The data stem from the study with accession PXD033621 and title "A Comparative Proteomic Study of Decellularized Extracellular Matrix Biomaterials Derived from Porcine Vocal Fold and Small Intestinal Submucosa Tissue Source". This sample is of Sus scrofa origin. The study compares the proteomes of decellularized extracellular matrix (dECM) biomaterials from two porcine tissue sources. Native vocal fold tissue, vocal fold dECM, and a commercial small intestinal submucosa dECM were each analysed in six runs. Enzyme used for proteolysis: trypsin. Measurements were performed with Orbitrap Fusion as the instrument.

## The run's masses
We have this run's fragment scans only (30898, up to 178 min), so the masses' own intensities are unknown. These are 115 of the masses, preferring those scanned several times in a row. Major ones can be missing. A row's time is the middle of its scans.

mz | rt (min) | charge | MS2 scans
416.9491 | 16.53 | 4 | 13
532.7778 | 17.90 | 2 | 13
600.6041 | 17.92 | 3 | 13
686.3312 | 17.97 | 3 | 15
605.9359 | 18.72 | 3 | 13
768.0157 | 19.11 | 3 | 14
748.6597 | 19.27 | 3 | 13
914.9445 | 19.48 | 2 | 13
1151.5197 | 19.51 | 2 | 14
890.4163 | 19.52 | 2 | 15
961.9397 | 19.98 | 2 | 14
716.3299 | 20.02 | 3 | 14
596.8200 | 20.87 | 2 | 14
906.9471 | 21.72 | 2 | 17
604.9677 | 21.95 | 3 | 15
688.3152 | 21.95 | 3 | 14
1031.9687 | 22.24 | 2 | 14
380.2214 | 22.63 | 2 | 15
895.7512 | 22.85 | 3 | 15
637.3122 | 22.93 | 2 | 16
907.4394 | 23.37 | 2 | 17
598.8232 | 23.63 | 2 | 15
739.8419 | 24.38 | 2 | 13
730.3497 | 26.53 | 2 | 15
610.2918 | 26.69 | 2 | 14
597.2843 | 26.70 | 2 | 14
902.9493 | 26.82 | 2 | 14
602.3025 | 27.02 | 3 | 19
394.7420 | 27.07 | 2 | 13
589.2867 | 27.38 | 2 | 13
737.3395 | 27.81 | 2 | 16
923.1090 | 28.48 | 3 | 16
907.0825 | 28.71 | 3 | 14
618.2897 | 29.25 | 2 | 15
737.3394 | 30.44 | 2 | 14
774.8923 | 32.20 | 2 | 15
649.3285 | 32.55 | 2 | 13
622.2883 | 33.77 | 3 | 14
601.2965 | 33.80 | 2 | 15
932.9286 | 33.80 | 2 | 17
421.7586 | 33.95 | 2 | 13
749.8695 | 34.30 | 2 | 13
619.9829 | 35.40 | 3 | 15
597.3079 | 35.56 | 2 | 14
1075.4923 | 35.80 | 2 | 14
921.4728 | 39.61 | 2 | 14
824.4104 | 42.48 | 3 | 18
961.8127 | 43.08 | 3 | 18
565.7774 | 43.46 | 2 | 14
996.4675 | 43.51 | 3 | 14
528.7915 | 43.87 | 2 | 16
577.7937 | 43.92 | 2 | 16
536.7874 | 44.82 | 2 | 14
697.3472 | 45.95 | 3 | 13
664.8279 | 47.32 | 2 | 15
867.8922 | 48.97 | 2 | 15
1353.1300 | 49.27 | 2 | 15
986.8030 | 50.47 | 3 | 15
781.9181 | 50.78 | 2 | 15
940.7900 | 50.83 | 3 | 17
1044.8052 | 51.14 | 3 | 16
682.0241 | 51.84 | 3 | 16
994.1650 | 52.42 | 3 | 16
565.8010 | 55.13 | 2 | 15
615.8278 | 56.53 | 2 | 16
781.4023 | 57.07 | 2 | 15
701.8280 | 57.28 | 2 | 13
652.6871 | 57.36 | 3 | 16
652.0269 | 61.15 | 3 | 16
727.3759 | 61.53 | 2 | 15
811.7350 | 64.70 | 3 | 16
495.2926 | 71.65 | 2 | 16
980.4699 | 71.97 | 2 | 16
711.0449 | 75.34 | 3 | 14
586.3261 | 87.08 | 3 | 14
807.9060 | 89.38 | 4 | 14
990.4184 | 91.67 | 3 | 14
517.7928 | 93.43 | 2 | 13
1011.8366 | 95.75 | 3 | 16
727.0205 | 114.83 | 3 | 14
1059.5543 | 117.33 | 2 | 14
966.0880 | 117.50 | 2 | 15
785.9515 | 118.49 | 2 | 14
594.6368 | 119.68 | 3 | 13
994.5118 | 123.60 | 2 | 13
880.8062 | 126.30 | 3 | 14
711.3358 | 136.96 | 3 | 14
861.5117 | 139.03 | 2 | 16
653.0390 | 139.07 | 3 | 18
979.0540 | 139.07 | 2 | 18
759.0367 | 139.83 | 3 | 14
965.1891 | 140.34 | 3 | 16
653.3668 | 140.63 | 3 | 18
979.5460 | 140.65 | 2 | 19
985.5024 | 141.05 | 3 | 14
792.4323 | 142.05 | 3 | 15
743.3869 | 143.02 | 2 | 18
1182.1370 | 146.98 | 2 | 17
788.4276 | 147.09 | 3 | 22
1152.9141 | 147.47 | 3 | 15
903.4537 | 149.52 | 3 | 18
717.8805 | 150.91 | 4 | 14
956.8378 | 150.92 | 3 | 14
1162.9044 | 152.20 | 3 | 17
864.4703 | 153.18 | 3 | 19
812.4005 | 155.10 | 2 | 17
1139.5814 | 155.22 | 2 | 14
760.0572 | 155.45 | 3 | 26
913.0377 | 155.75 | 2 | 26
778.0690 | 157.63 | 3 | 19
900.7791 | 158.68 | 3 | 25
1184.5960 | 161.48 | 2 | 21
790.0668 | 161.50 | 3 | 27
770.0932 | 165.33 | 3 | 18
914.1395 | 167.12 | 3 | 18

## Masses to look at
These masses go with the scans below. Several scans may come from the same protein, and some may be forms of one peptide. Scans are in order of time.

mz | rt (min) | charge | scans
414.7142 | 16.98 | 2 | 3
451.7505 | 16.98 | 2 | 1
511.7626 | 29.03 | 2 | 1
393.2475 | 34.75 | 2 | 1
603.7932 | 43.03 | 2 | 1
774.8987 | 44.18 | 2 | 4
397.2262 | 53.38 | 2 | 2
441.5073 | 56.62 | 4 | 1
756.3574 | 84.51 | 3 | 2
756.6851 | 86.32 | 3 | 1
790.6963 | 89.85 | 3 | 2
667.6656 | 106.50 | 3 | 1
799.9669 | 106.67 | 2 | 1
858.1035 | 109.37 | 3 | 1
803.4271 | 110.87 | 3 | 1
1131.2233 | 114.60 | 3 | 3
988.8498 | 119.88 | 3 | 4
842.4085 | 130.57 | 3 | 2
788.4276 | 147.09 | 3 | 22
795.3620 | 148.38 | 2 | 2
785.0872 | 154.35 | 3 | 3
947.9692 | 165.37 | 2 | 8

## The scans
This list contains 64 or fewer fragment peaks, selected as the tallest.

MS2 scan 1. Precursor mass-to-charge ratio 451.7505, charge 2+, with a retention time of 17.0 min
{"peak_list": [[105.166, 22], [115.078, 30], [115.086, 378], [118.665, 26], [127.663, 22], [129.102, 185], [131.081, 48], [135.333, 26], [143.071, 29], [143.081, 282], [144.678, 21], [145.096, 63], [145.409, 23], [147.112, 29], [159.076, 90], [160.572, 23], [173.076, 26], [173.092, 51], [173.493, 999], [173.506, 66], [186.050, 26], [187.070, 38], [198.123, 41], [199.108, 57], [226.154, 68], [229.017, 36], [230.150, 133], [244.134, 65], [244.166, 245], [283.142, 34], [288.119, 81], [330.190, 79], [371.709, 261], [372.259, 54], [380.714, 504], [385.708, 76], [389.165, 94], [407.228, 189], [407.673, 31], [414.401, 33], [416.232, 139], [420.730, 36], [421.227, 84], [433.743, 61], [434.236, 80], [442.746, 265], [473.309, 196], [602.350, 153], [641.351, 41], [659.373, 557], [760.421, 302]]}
Assignments: 115.086 a2; 129.102 y1-H2O; 131.081 internal TG-CO; 143.081 b2; 145.096 internal AT-CO; 147.112 y1; 159.076 internal TG; 173.092 internal AT; 187.070 internal GE; 226.154 y2-H2O; 230.150 internal TK; 244.166 y2; 283.142 b4-H2O; 288.119 internal TGE; 330.190 y6++; 371.709 y7-H2O++; 372.259 y3; 380.714 y7++; 389.165 internal TGET; 407.228 y8-H2O++; 416.232 y8++; 442.746 p-H2O++; 473.309 y4; 602.350 y5; 659.373 y6; 760.421 y7
Putative peptide: AATGETKPK
Confidence: 99%

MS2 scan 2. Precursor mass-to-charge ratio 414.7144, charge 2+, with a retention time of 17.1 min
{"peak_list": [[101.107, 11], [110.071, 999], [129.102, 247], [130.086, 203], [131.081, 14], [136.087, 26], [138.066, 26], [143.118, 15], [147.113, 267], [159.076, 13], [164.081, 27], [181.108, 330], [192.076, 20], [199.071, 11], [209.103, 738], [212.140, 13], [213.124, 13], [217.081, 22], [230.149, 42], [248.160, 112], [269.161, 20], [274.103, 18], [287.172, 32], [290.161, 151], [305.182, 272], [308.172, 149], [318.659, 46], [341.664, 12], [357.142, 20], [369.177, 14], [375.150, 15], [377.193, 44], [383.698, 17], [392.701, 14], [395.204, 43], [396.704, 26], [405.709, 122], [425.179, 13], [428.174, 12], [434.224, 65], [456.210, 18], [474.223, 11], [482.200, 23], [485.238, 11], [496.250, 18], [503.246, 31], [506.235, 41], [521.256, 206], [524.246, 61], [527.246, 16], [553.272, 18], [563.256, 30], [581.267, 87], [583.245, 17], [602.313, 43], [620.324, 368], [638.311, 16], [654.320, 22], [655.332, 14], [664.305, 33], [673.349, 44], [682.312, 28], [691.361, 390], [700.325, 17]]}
Assignments: 101.107 K immonium; 110.071 H immonium; 129.102 y1-H2O; 130.086 y1-NH3; 131.081 internal GT-CO; 147.113 y1; 159.076 internal GT; 181.108 a2; 199.071 internal SE-H2O; 209.103 b2; 217.081 internal SE; 230.149 y2-H2O; 248.160 y2; 274.103 internal SEG; 287.172 y3-H2O; 290.161 b3-H2O; 305.182 y3; 308.172 b3; 341.664 b7++; 375.150 internal SEGT; 377.193 b4-H2O; 395.204 b4; 405.709 p-H2O++; 434.224 y4; 496.250 a5; 503.246 y5-H2O; 506.235 b5-H2O; 521.256 y5; 524.246 b5; 553.272 a6; 563.256 b6-H2O; 581.267 b6; 602.313 y6-H2O; 620.324 y6; 654.320 a7; 664.305 b7-H2O; 673.349 y7-H2O; 682.312 b7; 691.361 y7
Putative peptide: HAVSEGTK
Confidence: 99%

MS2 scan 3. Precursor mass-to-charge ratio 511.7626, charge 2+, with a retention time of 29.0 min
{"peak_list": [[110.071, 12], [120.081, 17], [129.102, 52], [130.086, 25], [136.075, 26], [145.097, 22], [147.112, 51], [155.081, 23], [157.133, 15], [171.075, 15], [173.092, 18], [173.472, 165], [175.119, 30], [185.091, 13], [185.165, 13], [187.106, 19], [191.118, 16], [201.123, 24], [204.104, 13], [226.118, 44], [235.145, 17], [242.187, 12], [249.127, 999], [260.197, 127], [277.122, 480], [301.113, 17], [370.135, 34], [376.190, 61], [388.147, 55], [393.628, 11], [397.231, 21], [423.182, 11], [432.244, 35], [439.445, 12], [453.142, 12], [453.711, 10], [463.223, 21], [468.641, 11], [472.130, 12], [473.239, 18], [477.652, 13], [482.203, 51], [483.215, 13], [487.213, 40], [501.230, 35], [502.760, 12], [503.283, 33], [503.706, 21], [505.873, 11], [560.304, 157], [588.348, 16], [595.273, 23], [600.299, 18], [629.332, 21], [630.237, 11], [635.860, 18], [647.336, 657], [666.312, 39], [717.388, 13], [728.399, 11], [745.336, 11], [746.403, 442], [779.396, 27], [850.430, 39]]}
Assignments: 129.102 y1-H2O; 130.086 y1-NH3; 147.112 y1; 187.106 internal VS; 242.187 y2-H2O; 249.127 a2; 260.197 y2; 277.122 b2; 301.113 internal GAGD; 376.190 b3; 432.244 y4; 463.223 b4; 502.760 p-H2O++; 503.283 y5; 560.304 y6; 647.336 y7; 728.399 y8-H2O; 746.403 y8
Putative peptide: M(+31.99)LVSGAGDIK
Confidence: 85%

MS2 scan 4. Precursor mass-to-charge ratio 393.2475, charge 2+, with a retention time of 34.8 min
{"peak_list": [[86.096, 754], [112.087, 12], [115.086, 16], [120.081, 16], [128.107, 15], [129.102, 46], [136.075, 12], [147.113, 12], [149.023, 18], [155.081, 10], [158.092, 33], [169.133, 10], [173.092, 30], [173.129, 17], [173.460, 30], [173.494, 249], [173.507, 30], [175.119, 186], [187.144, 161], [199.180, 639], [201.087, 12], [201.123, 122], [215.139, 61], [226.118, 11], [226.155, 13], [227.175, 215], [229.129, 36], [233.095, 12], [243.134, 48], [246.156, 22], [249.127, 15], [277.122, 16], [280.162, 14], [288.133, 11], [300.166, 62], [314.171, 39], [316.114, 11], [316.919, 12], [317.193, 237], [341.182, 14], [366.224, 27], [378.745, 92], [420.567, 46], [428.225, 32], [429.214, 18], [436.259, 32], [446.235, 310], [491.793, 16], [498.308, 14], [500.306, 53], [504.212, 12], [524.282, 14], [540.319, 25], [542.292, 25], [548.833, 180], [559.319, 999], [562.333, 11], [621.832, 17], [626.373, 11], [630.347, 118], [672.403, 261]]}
Assignments: 86.096 L/I immonium; 112.087 R-NH3 immonium; 158.092 y1-NH3; 173.092 internal EA-CO; 175.119 y1; 199.180 a2; 201.087 internal EA; 215.139 internal LE-CO; 227.175 b2; 229.129 y2-NH3; 243.134 internal LE; 246.156 y2; 280.162 y5++; 300.166 y3-NH3; 314.171 internal LEA; 317.193 y3; 428.225 y4-H2O; 446.235 y4; 542.292 y5-NH3; 559.319 y5; 672.403 y6
Putative peptide: ILLEAAR
Confidence: 90%

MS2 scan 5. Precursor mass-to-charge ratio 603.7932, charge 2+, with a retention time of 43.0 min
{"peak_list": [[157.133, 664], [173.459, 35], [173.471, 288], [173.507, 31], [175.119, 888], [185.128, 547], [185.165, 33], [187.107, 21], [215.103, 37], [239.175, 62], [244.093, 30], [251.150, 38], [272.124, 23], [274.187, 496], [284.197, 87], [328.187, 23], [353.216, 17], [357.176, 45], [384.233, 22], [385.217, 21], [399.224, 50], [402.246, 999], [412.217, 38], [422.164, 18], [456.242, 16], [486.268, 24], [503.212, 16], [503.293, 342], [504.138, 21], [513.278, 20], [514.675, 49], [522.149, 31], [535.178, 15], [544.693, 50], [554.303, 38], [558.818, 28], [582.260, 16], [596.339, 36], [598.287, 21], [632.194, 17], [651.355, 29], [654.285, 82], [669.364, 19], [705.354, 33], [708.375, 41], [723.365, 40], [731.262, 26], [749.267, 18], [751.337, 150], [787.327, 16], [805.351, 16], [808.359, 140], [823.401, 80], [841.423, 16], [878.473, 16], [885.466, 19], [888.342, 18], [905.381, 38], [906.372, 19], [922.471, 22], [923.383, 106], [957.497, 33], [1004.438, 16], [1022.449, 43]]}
Assignments: 157.133 a2; 175.119 y1; 185.128 b2; 187.107 internal VD-CO; 215.103 internal VD; 272.124 internal VDG; 274.187 y2; 284.197 b3; 328.187 internal LVD; 384.233 y3-H2O; 385.217 y3-NH3; 399.224 b4; 402.246 y3; 456.242 b5; 486.268 y4-NH3; 503.212 y9-NH3++; 503.293 y4; 654.285 y5; 751.337 y6; 787.327 b8-H2O; 808.359 y7; 905.381 y8-H2O; 906.372 y8-NH3; 923.383 y8; 1004.438 y9-H2O; 1022.449 y9
Putative peptide: ALVDGPC(+47.98)TQVR
Confidence: 90%

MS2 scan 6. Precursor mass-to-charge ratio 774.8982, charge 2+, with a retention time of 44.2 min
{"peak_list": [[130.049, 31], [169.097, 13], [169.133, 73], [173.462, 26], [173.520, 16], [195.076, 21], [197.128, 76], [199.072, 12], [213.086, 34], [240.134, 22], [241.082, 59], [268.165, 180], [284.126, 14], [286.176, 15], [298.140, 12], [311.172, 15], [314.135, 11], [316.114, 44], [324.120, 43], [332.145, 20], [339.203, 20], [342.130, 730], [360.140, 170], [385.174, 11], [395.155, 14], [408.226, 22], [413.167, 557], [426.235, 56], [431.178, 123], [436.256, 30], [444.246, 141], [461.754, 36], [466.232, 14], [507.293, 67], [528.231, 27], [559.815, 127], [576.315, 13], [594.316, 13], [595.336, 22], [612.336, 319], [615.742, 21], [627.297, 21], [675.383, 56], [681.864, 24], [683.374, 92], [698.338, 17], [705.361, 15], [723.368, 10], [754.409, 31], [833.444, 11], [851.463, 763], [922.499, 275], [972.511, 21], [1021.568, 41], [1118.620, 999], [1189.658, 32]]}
Assignments: 130.049 b1; 169.097 internal AP; 169.133 internal PV-CO; 197.128 internal PV; 240.134 internal APA; 241.082 b2-H2O; 268.165 internal APV; 298.140 internal PAE; 311.172 internal APAA; 332.145 a3; 339.203 internal APVA; 342.130 b3-H2O; 360.140 b3; 408.226 internal PAAPA; 413.167 b4-H2O; 426.235 y9++; 431.178 b4; 436.256 internal PVAPA; 444.246 y4; 461.754 y10++; 466.232 internal PAPAE; 507.293 internal PVAPAA; 528.231 b5; 559.815 y12++; 595.336 y13++; 612.336 y6; 627.297 b6; 683.374 y7; 698.338 b7; 754.409 y8; 851.463 y9; 922.499 y10; 1021.568 y11; 1118.620 y12; 1189.658 y13
Putative peptide: (+42.01)-SETAPVAPAAPAPAEK
Confidence: 99%

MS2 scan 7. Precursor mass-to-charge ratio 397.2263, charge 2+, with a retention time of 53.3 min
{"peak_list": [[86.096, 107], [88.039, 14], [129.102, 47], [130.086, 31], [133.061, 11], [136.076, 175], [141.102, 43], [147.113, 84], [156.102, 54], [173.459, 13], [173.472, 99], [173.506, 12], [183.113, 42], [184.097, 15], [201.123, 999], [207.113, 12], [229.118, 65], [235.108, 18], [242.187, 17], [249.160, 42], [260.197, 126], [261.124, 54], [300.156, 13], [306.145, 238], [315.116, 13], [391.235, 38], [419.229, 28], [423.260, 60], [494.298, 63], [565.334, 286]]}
Assignments: 86.096 L/I immonium; 88.039 a1; 129.102 y1-H2O; 130.086 y1-NH3; 136.076 Y immonium; 147.113 y1; 201.123 a2; 207.113 internal AY-CO; 229.118 b2; 235.108 internal AY; 242.187 y2-H2O; 260.197 y2; 300.156 b3; 306.145 internal AAY; 419.229 internal IAAY; 423.260 y3; 494.298 y4; 565.334 y5
Putative peptide: DIAAYIK
Confidence: 99%

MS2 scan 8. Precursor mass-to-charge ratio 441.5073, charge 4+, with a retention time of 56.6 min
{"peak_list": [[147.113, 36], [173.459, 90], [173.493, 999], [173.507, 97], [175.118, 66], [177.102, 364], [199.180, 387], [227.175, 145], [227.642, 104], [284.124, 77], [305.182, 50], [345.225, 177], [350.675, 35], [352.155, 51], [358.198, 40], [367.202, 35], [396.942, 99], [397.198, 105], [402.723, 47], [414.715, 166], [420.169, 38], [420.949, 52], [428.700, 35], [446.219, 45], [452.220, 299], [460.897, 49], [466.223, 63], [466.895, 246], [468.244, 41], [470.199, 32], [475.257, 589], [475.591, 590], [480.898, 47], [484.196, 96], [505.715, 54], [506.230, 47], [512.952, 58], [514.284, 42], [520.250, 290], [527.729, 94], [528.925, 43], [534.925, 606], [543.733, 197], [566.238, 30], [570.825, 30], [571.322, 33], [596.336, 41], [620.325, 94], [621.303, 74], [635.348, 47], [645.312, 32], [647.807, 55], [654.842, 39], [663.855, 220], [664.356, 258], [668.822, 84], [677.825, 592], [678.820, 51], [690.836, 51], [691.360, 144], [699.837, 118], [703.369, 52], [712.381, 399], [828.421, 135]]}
Compared with scan 2, the neutral mass is about 934.59 Da heavier. The peaks in common include that scan's y1, y3, y6 and y7.
Assignments: 147.113 y1; 199.180 a2; 227.175 b2; 284.124 internal PGE; 305.182 y3; 414.715 y8++; 468.244 internal PGELA; 475.257 y14+++; 475.591 y14+++ 13C; 512.952 y15+++; 514.284 y10++; 570.825 y11++; 571.322 y11++ 13C; 620.325 y6; 635.348 y12++; 663.855 y13++; 664.356 y13++ 13C; 691.360 y7; 712.381 y14++; 828.421 y8
Putative peptide: LLLPGELAKHAVSEGTK
Confidence: 99%

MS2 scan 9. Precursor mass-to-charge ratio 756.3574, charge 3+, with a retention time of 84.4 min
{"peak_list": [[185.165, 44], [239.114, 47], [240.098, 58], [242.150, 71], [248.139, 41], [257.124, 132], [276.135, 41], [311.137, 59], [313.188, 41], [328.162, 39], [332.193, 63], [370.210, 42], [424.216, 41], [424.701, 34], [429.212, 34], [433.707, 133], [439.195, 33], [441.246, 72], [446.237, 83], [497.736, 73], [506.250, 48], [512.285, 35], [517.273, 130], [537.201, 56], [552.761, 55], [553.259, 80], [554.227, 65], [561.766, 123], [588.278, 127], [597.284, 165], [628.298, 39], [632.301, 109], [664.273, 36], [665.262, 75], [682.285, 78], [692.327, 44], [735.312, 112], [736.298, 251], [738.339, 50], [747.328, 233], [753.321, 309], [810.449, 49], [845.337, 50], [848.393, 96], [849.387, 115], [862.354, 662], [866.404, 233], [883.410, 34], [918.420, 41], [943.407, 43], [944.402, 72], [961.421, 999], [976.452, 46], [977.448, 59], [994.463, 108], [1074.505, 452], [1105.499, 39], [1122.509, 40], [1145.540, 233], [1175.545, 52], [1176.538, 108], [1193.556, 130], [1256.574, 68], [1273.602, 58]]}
Assignments: 242.150 internal LQ; 248.139 a2; 257.124 internal QQ; 276.135 b2; 311.137 internal FY; 313.188 internal QAL; 328.162 internal QQA; 332.193 y3; 370.210 internal LQQ; 429.212 y4-NH3; 439.195 b3; 441.246 internal QALQ; 446.237 y4; 517.273 y5; 537.201 b4-NH3; 554.227 b4; 628.298 y12-H2O++; 632.301 y6; 664.273 b5-H2O; 665.262 b5-NH3; 682.285 b5; 692.327 y13-H2O++; 735.312 b6-H2O; 736.298 b6-NH3; 747.328 y7; 753.321 b6; 848.393 b7-H2O; 862.354 y8; 866.404 b7; 943.407 y9-H2O; 944.402 y9-NH3; 961.421 y9; 976.452 b8-H2O; 994.463 b8; 1074.505 y10; 1105.499 b9-NH3; 1145.540 y11; 1175.545 b10-H2O; 1176.538 b10-NH3; 1193.556 b10; 1256.574 y12-NH3; 1273.602 y12
Putative peptide: QFYDQALQQAIVDDDANNAK
Confidence: 99%

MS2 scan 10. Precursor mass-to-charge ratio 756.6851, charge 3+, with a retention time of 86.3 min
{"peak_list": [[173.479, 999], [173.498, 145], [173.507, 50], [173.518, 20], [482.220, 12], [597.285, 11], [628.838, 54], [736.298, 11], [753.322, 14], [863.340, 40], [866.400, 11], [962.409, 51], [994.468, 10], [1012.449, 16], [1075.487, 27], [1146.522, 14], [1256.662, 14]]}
Assignments: 736.298 b6-NH3; 753.322 b6; 863.340 y8; 866.400 b7; 962.409 y9; 994.468 b8; 1075.487 y10; 1146.522 y11
Putative peptide: QFYDQALQQAIVDDDAN(+0.98)NAK
Confidence: 45%
Not ruled out: QFYDQALQQAIVDDDANN(+0.98)AK 40%

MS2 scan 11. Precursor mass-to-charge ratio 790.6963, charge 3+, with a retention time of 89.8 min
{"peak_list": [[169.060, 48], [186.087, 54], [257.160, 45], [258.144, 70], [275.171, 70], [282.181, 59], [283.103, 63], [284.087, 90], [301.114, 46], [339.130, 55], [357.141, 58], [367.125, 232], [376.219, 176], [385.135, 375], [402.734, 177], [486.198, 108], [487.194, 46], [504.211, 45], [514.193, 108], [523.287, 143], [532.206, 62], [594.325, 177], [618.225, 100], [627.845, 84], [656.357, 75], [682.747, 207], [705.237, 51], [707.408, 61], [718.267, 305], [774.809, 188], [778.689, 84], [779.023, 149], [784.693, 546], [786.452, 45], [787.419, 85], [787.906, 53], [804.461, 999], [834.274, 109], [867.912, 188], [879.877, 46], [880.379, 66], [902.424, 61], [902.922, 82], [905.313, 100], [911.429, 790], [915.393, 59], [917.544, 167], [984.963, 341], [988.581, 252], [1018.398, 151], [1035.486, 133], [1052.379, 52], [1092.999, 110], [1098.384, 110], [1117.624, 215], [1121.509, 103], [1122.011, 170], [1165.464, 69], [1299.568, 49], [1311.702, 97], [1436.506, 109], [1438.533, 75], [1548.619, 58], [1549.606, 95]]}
Assignments: 169.060 b2-NH3; 186.087 b2; 257.160 y2-H2O; 258.144 y2-NH3; 275.171 y2; 282.181 internal ALP; 283.103 b3-H2O; 284.087 b3-NH3; 301.114 b3; 376.219 y3; 385.135 b4-NH3; 402.734 y7++; 523.287 y4; 532.206 b5-NH3; 594.325 y5; 618.225 b11-H2O++; 627.845 y11++; 656.357 y12++; 682.747 b12-H2O++; 707.408 y6; 718.267 b13-H2O++; 774.809 b14-H2O++; 784.693 p-H2O+++; 786.452 y7-H2O; 804.461 y7; 867.912 y15++; 879.877 b16-H2O++; 880.379 b16-H2O++ 13C; 902.424 y16-H2O++; 902.922 y16-NH3++; 911.429 y16++; 915.393 b17-H2O++; 917.544 y8; 984.963 y17++; 988.581 y9; 1035.486 y18++; 1092.999 y19++; 1098.384 b10-H2O; 1117.624 y10; 1121.509 y20++; 1122.011 y20++ 13C; 1311.702 y12; 1436.506 b13-NH3; 1548.619 b14-H2O
Putative peptide: QGDTFSC(+58.01)M(+31.99)VGHEALPLAFTQK
Confidence: 90%

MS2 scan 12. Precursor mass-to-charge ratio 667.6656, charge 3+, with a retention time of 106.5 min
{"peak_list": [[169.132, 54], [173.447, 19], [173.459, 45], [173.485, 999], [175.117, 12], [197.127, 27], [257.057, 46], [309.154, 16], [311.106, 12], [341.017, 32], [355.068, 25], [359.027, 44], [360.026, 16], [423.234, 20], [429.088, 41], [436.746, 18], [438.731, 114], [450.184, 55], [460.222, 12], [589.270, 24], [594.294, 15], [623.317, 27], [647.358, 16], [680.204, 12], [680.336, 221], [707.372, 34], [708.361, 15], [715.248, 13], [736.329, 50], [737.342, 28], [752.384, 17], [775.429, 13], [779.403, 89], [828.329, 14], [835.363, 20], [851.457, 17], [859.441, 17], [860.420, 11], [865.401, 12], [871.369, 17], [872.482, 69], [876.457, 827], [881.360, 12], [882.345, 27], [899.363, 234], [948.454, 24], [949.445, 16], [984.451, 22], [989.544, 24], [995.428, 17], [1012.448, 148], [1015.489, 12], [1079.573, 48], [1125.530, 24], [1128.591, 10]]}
Assignments: 169.132 internal PV-CO; 175.117 y1; 197.127 internal PV; 311.106 internal FM(+31.99); 423.234 y3; 438.731 y8++; 460.222 b4; 589.270 b5; 623.317 y5; 680.336 y6; 736.329 b6; 779.403 y7; 835.363 b7-CH4SO; 871.369 a7; 876.457 y8; 881.360 b7-H2O; 899.363 b7; 948.454 b8-CH4SO; 984.451 a8; 989.544 y9; 995.428 b8-NH3; 1012.448 b8; 1125.530 b9
Putative peptide: LAM(+15.99)QEFM(+31.99)ILPVGAETFR
Confidence: 90%

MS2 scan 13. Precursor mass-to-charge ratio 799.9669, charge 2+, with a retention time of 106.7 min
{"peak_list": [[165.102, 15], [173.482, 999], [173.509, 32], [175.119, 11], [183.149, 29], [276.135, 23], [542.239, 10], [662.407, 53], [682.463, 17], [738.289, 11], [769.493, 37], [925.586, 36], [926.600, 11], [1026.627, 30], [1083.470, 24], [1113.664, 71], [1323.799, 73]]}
Assignments: 175.119 y1; 276.135 b2; 662.407 y13++; 682.463 y6; 769.493 y7; 925.586 y9; 1026.627 y10; 1113.664 y11; 1323.799 y13
Putative peptide: FQPISTGVSPLALIR
Confidence: 99%

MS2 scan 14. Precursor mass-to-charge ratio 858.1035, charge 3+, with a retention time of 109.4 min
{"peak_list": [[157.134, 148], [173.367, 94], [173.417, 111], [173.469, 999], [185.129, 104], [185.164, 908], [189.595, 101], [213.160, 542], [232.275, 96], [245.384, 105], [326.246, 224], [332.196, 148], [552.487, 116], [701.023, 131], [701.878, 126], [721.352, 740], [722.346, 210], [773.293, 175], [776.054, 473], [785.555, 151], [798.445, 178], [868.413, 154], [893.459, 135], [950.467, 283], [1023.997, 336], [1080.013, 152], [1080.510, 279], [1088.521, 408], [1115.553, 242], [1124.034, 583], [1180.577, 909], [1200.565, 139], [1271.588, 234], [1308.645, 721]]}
Assignments: 157.134 internal LA-CO; 185.129 internal LA; 185.164 a2; 213.160 b2; 326.246 b3; 721.352 y6; 868.413 y7; 950.467 y16++; 1023.997 y17++; 1080.013 y18-NH3++; 1080.510 y9-H2O; 1088.521 y18++; 1124.034 y19++; 1180.577 y20++; 1308.645 y11
Putative peptide: VILAEFDYNAKPLETFPFDQSK
Confidence: 90%

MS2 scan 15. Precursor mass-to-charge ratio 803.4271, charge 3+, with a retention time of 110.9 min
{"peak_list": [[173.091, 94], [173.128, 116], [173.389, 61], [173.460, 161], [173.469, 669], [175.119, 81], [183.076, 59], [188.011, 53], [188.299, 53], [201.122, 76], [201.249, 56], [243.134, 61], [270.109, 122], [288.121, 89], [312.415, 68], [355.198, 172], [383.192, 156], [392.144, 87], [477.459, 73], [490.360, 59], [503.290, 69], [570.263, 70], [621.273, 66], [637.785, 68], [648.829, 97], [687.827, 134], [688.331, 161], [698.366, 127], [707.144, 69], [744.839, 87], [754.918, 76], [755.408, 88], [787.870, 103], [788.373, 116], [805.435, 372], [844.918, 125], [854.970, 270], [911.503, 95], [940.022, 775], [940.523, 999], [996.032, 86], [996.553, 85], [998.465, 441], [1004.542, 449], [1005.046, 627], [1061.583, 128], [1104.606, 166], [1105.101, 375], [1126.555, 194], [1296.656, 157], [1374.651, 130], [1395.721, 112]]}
Assignments: 173.091 a2; 173.128 internal SL-CO; 175.119 y1; 183.076 b2-H2O; 201.122 internal SL; 243.134 internal LE; 270.109 b3-H2O; 288.121 b3; 355.198 internal KPE; 383.192 b4-H2O; 648.829 y11++; 698.366 y12++; 754.918 y13++; 805.435 y14++; 854.970 y15++; 911.503 y16++; 940.022 y17++; 940.523 y17++ 13C; 996.032 y18-NH3++; 998.465 y8; 1004.542 y18++; 1005.046 y18++ 13C; 1104.606 y20++; 1105.101 y20++ 13C; 1126.555 y9; 1296.656 y11; 1395.721 y12
Putative peptide: EASLEGLVTIVGLKPETM(+31.99)YAVR
Confidence: 85%

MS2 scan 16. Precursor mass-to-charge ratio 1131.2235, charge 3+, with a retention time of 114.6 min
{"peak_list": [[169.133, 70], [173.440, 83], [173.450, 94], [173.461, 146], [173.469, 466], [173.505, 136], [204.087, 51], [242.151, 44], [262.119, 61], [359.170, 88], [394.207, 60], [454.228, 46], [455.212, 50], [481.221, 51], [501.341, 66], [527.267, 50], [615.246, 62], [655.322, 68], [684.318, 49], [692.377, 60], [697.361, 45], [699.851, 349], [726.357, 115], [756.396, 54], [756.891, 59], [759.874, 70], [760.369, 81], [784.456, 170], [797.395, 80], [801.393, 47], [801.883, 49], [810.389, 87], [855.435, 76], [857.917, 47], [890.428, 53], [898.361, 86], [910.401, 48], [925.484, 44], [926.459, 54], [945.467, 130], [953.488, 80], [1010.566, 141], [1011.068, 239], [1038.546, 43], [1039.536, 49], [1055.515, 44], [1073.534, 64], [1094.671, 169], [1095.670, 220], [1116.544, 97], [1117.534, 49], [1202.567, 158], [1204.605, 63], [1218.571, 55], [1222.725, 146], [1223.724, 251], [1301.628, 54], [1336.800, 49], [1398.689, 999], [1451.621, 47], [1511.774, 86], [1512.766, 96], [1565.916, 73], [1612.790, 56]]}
Assignments: 262.119 b2; 359.170 b3; 394.207 internal PPAQ; 454.228 internal PVEQ; 501.341 y4; 527.267 b5; 615.246 internal PVEQC(+58.01); 655.322 b6; 699.851 y12++; 726.357 b7; 756.396 y13++; 756.891 y13++ 13C; 784.456 y7; 925.484 a10; 945.467 y8; 953.488 b10; 1055.515 y9-H2O; 1073.534 y9; 1116.544 b11; 1202.567 y10; 1301.628 y11; 1398.689 y12; 1511.774 y13; 1512.766 y13 13C
Putative peptide: NFPPAQAGGLYTM(+15.99)SSQLTLPVEQC(+58.01)PADQILK
Confidence: 99%

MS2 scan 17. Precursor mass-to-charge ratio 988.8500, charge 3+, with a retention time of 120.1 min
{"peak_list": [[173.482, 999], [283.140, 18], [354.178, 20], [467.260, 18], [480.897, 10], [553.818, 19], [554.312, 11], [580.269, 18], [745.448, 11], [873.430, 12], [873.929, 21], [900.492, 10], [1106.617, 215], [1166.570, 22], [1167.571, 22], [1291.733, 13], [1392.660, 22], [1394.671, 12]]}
Assignments: 283.140 internal PGQ; 354.178 internal PGQA; 467.260 internal PGQAI; 553.818 y10++; 580.269 internal PEPGQA; 745.448 y7; 873.430 b15++; 873.929 b15++ 13C; 1106.617 y10; 1166.570 b9; 1167.571 b9 13C; 1392.660 b11
Putative peptide: DKYLVW(+31.99)ESLPEPGQAIPTYAVTSVLR
Confidence: 35%

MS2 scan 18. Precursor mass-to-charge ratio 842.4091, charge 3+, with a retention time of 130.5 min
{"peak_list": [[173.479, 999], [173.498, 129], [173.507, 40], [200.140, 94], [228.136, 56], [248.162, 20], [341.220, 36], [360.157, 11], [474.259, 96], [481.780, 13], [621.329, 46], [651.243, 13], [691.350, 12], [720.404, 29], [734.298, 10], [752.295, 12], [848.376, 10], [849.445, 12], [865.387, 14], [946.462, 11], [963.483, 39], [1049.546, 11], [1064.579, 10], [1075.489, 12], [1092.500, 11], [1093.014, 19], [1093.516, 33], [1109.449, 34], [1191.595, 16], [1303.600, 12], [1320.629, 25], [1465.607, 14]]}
Assignments: 200.140 a2; 228.136 b2; 248.162 y2; 341.220 b3; 474.259 y4; 621.329 y5; 720.404 y6; 752.295 internal P(+15.99)FDQM(+15.99)T; 849.445 y7; 946.462 y8-NH3; 963.483 y8; 1075.489 b9-NH3; 1092.500 b9; 1093.014 y18++; 1093.516 y18++ 13C; 1191.595 y10; 1303.600 y11-NH3; 1320.629 y11
Putative peptide: NIIP(+15.99)FDQM(+15.99)TIEDLNEVFPETK
Confidence: 70%

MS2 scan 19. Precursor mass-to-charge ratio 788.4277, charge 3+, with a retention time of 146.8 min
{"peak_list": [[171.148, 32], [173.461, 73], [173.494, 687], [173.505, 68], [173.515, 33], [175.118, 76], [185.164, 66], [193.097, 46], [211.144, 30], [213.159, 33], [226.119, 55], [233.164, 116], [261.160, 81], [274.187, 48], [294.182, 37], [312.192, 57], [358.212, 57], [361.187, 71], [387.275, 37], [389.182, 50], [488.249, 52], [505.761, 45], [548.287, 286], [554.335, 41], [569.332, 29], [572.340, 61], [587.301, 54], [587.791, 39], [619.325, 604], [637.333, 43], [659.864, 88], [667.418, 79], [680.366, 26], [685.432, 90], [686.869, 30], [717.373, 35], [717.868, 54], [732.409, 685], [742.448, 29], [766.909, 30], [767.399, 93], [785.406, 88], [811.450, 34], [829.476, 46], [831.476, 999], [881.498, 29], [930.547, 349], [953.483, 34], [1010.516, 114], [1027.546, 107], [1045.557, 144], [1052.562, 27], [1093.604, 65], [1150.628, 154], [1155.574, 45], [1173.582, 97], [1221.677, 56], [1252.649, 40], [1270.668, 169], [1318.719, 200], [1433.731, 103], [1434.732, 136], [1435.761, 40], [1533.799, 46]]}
Assignments: 175.118 y1; 185.164 internal VI-CO; 211.144 internal PL; 213.159 internal VI; 226.119 internal PAG; 233.164 a2; 261.160 b2; 274.187 y2; 294.182 internal PLT-H2O; 312.192 internal PLT; 358.212 b3; 387.275 y3; 389.182 internal PAGY; 488.249 internal PAGYV; 548.287 y4; 554.335 b5-H2O; 569.332 internal PLTLGS; 572.340 b5; 619.325 y5; 659.864 y12++; 667.418 b6-H2O; 685.432 b6; 732.409 y6; 742.448 b7; 829.476 b8; 831.476 y7; 930.547 y8; 1027.546 b10-H2O; 1045.557 b10; 1093.604 y9; 1150.628 y10; 1221.677 y11; 1252.649 b13-H2O; 1270.668 b13; 1318.719 y12; 1433.731 b14; 1434.732 b14 13C
Putative peptide: IFPLTLGSSEPAGYVVIAC(+58.01)LVR
Confidence: 99%

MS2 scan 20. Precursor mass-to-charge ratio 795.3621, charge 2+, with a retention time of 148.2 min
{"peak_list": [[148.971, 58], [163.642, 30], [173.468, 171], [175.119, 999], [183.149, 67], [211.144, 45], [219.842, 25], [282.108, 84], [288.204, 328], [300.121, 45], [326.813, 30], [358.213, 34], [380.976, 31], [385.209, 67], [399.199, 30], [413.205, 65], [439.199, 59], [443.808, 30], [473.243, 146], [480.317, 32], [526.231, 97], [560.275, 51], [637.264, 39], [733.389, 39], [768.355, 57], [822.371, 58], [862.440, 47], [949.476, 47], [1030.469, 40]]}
Assignments: 175.119 y1; 183.149 internal PL-CO; 211.144 internal PL; 282.108 b3-H2O; 288.204 y2; 300.121 b3; 358.213 internal PLF; 385.209 a4; 413.205 b4; 439.199 y3; 473.243 internal PLFD; 526.231 y4; 560.275 b5; 637.264 y5-H2O; 768.355 y6; 822.371 b7
Putative peptide: DSPLFDFIESC(+47.98)LR
Confidence: 90%

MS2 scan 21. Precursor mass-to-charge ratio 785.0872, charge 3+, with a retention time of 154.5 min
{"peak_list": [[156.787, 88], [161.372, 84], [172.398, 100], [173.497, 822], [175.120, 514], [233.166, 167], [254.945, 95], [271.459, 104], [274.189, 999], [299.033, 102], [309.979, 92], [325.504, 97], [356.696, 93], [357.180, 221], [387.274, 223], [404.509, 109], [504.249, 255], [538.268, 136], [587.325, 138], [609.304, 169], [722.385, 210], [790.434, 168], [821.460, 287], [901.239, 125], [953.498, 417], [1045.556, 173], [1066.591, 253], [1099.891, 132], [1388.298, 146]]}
Assignments: 175.120 y1; 233.166 a2; 274.189 y2; 387.274 y3; 538.268 y4; 587.325 internal PAGYVV; 609.304 y5; 722.385 y6; 821.460 y7; 1045.556 b10
Putative peptide: IFPLTLGSSEPAGYVVIAC(+47.98)LVR
Confidence: 40%

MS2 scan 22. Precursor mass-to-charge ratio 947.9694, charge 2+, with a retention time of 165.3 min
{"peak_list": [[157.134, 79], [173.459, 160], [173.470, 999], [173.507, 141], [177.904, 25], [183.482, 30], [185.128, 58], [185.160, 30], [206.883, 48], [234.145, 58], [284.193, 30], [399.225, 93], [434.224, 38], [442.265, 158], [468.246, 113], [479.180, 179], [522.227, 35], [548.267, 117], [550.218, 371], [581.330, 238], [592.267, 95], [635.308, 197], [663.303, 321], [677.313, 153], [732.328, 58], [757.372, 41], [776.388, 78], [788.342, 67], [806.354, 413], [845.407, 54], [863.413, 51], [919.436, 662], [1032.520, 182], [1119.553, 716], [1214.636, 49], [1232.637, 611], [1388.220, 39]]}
Assignments: 157.134 a2; 185.128 b2; 234.145 y2; 284.193 b3; 399.225 b4; 434.224 y4; 479.180 internal IVDC(+47.98); 522.227 a5; 548.267 y5; 550.218 b5; 635.308 a6; 663.303 b6; 677.313 y6; 776.388 b7; 788.342 y7-H2O; 806.354 y7; 845.407 b8-H2O; 863.413 b8; 919.436 y8; 1032.520 y9; 1119.553 y10; 1214.636 y11-H2O; 1232.637 y11
Putative peptide: AIVDC(+47.98)IISIIEENAESK
Confidence: 90%

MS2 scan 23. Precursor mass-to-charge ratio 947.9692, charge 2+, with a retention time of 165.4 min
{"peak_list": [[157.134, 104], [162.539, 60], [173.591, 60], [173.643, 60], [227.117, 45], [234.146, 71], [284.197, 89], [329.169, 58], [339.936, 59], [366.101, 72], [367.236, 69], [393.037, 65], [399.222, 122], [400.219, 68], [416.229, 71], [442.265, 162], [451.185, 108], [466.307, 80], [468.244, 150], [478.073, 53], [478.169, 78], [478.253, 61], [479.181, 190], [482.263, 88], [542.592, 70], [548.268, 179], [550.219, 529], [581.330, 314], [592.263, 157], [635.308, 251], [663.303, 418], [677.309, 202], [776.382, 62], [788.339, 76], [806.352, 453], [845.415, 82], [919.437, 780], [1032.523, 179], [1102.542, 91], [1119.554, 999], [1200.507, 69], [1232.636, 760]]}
Same precursor as scan 22 and at about the same time. The peaks in common include that scan's y2, y5, y6, y7, y8, y9, y10 and y11.
Assignments: 157.134 a2; 234.146 y2; 284.197 b3; 399.222 b4; 479.181 internal IVDC(+47.98); 548.268 y5; 550.219 b5; 635.308 a6; 663.303 b6; 677.309 y6; 776.382 b7; 788.339 y7-H2O; 806.352 y7; 845.415 b8-H2O; 919.437 y8; 1032.523 y9; 1119.554 y10; 1232.636 y11
Putative peptide: AIVDC(+47.98)IISIIEENAESK
Confidence: 90%

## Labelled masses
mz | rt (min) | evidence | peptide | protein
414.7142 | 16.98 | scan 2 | HAVSEGTK | H2BC9
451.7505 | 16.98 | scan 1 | AATGETKPK | a variant or close relative of H2BC9
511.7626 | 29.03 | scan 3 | M(+31.99)LVSGAGDIK | CCT6A
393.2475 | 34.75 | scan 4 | ILLEAAR | ALDH9A1
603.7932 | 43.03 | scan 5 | ALVDGPC(+47.98)TQVR | RPL14
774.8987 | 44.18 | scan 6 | (+42.01)-SETAPVAPAAPAPAEK | H2BC9
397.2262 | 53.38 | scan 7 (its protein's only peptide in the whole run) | DIAAYIK | DYNLL2 (rests on one peptide)
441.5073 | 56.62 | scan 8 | LLLPGELAKHAVSEGTK | H2BC9
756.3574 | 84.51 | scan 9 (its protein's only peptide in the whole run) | QFYDQALQQAIVDDDANNAK | CD81 molecule (A0A4X1U9P2) (rests on one peptide)
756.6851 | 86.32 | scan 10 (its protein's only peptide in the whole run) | QFYDQALQQAIVDDDAN(+0.98)NAK (site uncertain) | CD81 molecule (A0A4X1U9P2) (rests on one peptide)
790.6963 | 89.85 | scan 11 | QGDTFSC(+58.01)M(+31.99)VGHEALPLAFTQK | IgM (A0A480QMR6)
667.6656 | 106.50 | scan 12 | LAM(+15.99)QEFM(+31.99)ILPVGAETFR | phosphopyruvate hydratase (A0A4X1W2Q8)
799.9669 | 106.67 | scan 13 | FQPISTGVSPLALIR | APOB
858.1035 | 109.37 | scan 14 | VILAEFDYNAKPLETFPFDQSK | SQOR
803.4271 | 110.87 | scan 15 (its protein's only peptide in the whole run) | EASLEGLVTIVGLKPETM(+31.99)YAVR | NCAM1 (rests on one peptide)
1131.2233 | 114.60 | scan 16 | NFPPAQAGGLYTM(+15.99)SSQLTLPVEQC(+58.01)PADQILK | IgM (A0A480QMR6)
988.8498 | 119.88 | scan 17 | DKYLVW(+31.99)ESLPEPGQAIPTYAVTSVLR (only a guess) | IgM (A0A480QMR6), if the peptide is right
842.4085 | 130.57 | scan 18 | NIIP(+15.99)FDQM(+15.99)TIEDLNEVFPETK (uncertain) | ATP5PD, if the peptide is right
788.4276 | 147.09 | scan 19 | IFPLTLGSSEPAGYVVIAC(+58.01)LVR | IgM (A0A480QMR6)
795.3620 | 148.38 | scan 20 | DSPLFDFIESC(+47.98)LR | Coatomer subunit gamma (A0A8D0RMQ5)
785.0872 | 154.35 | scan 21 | IFPLTLGSSEPAGYVVIAC(+47.98)LVR (only a guess) | IgM (A0A480QMR6), if the peptide is right
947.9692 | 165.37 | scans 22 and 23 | AIVDC(+47.98)IISIIEENAESK | Coatomer subunit gamma (A0A8D0RMQ5)

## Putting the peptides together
- Scans 1, 2, 6 and 8: 4 peptides of Histone H2B (H2BC9, A0A8D0R4J0) or of its close relatives.
- Scans 11, 16 and 19: 3 peptides of IgM (A0A480QMR6). These scans cover residues 47-68, 91-121 and 335-355 of its 381 residues. Scans 17 and 21 may belong here too.
- Scans 20, 22 and 23: 2 peptides of Coatomer subunit gamma (A0A8D0RMQ5). These scans cover residues 304-316 and 472-488 of its 930 residues.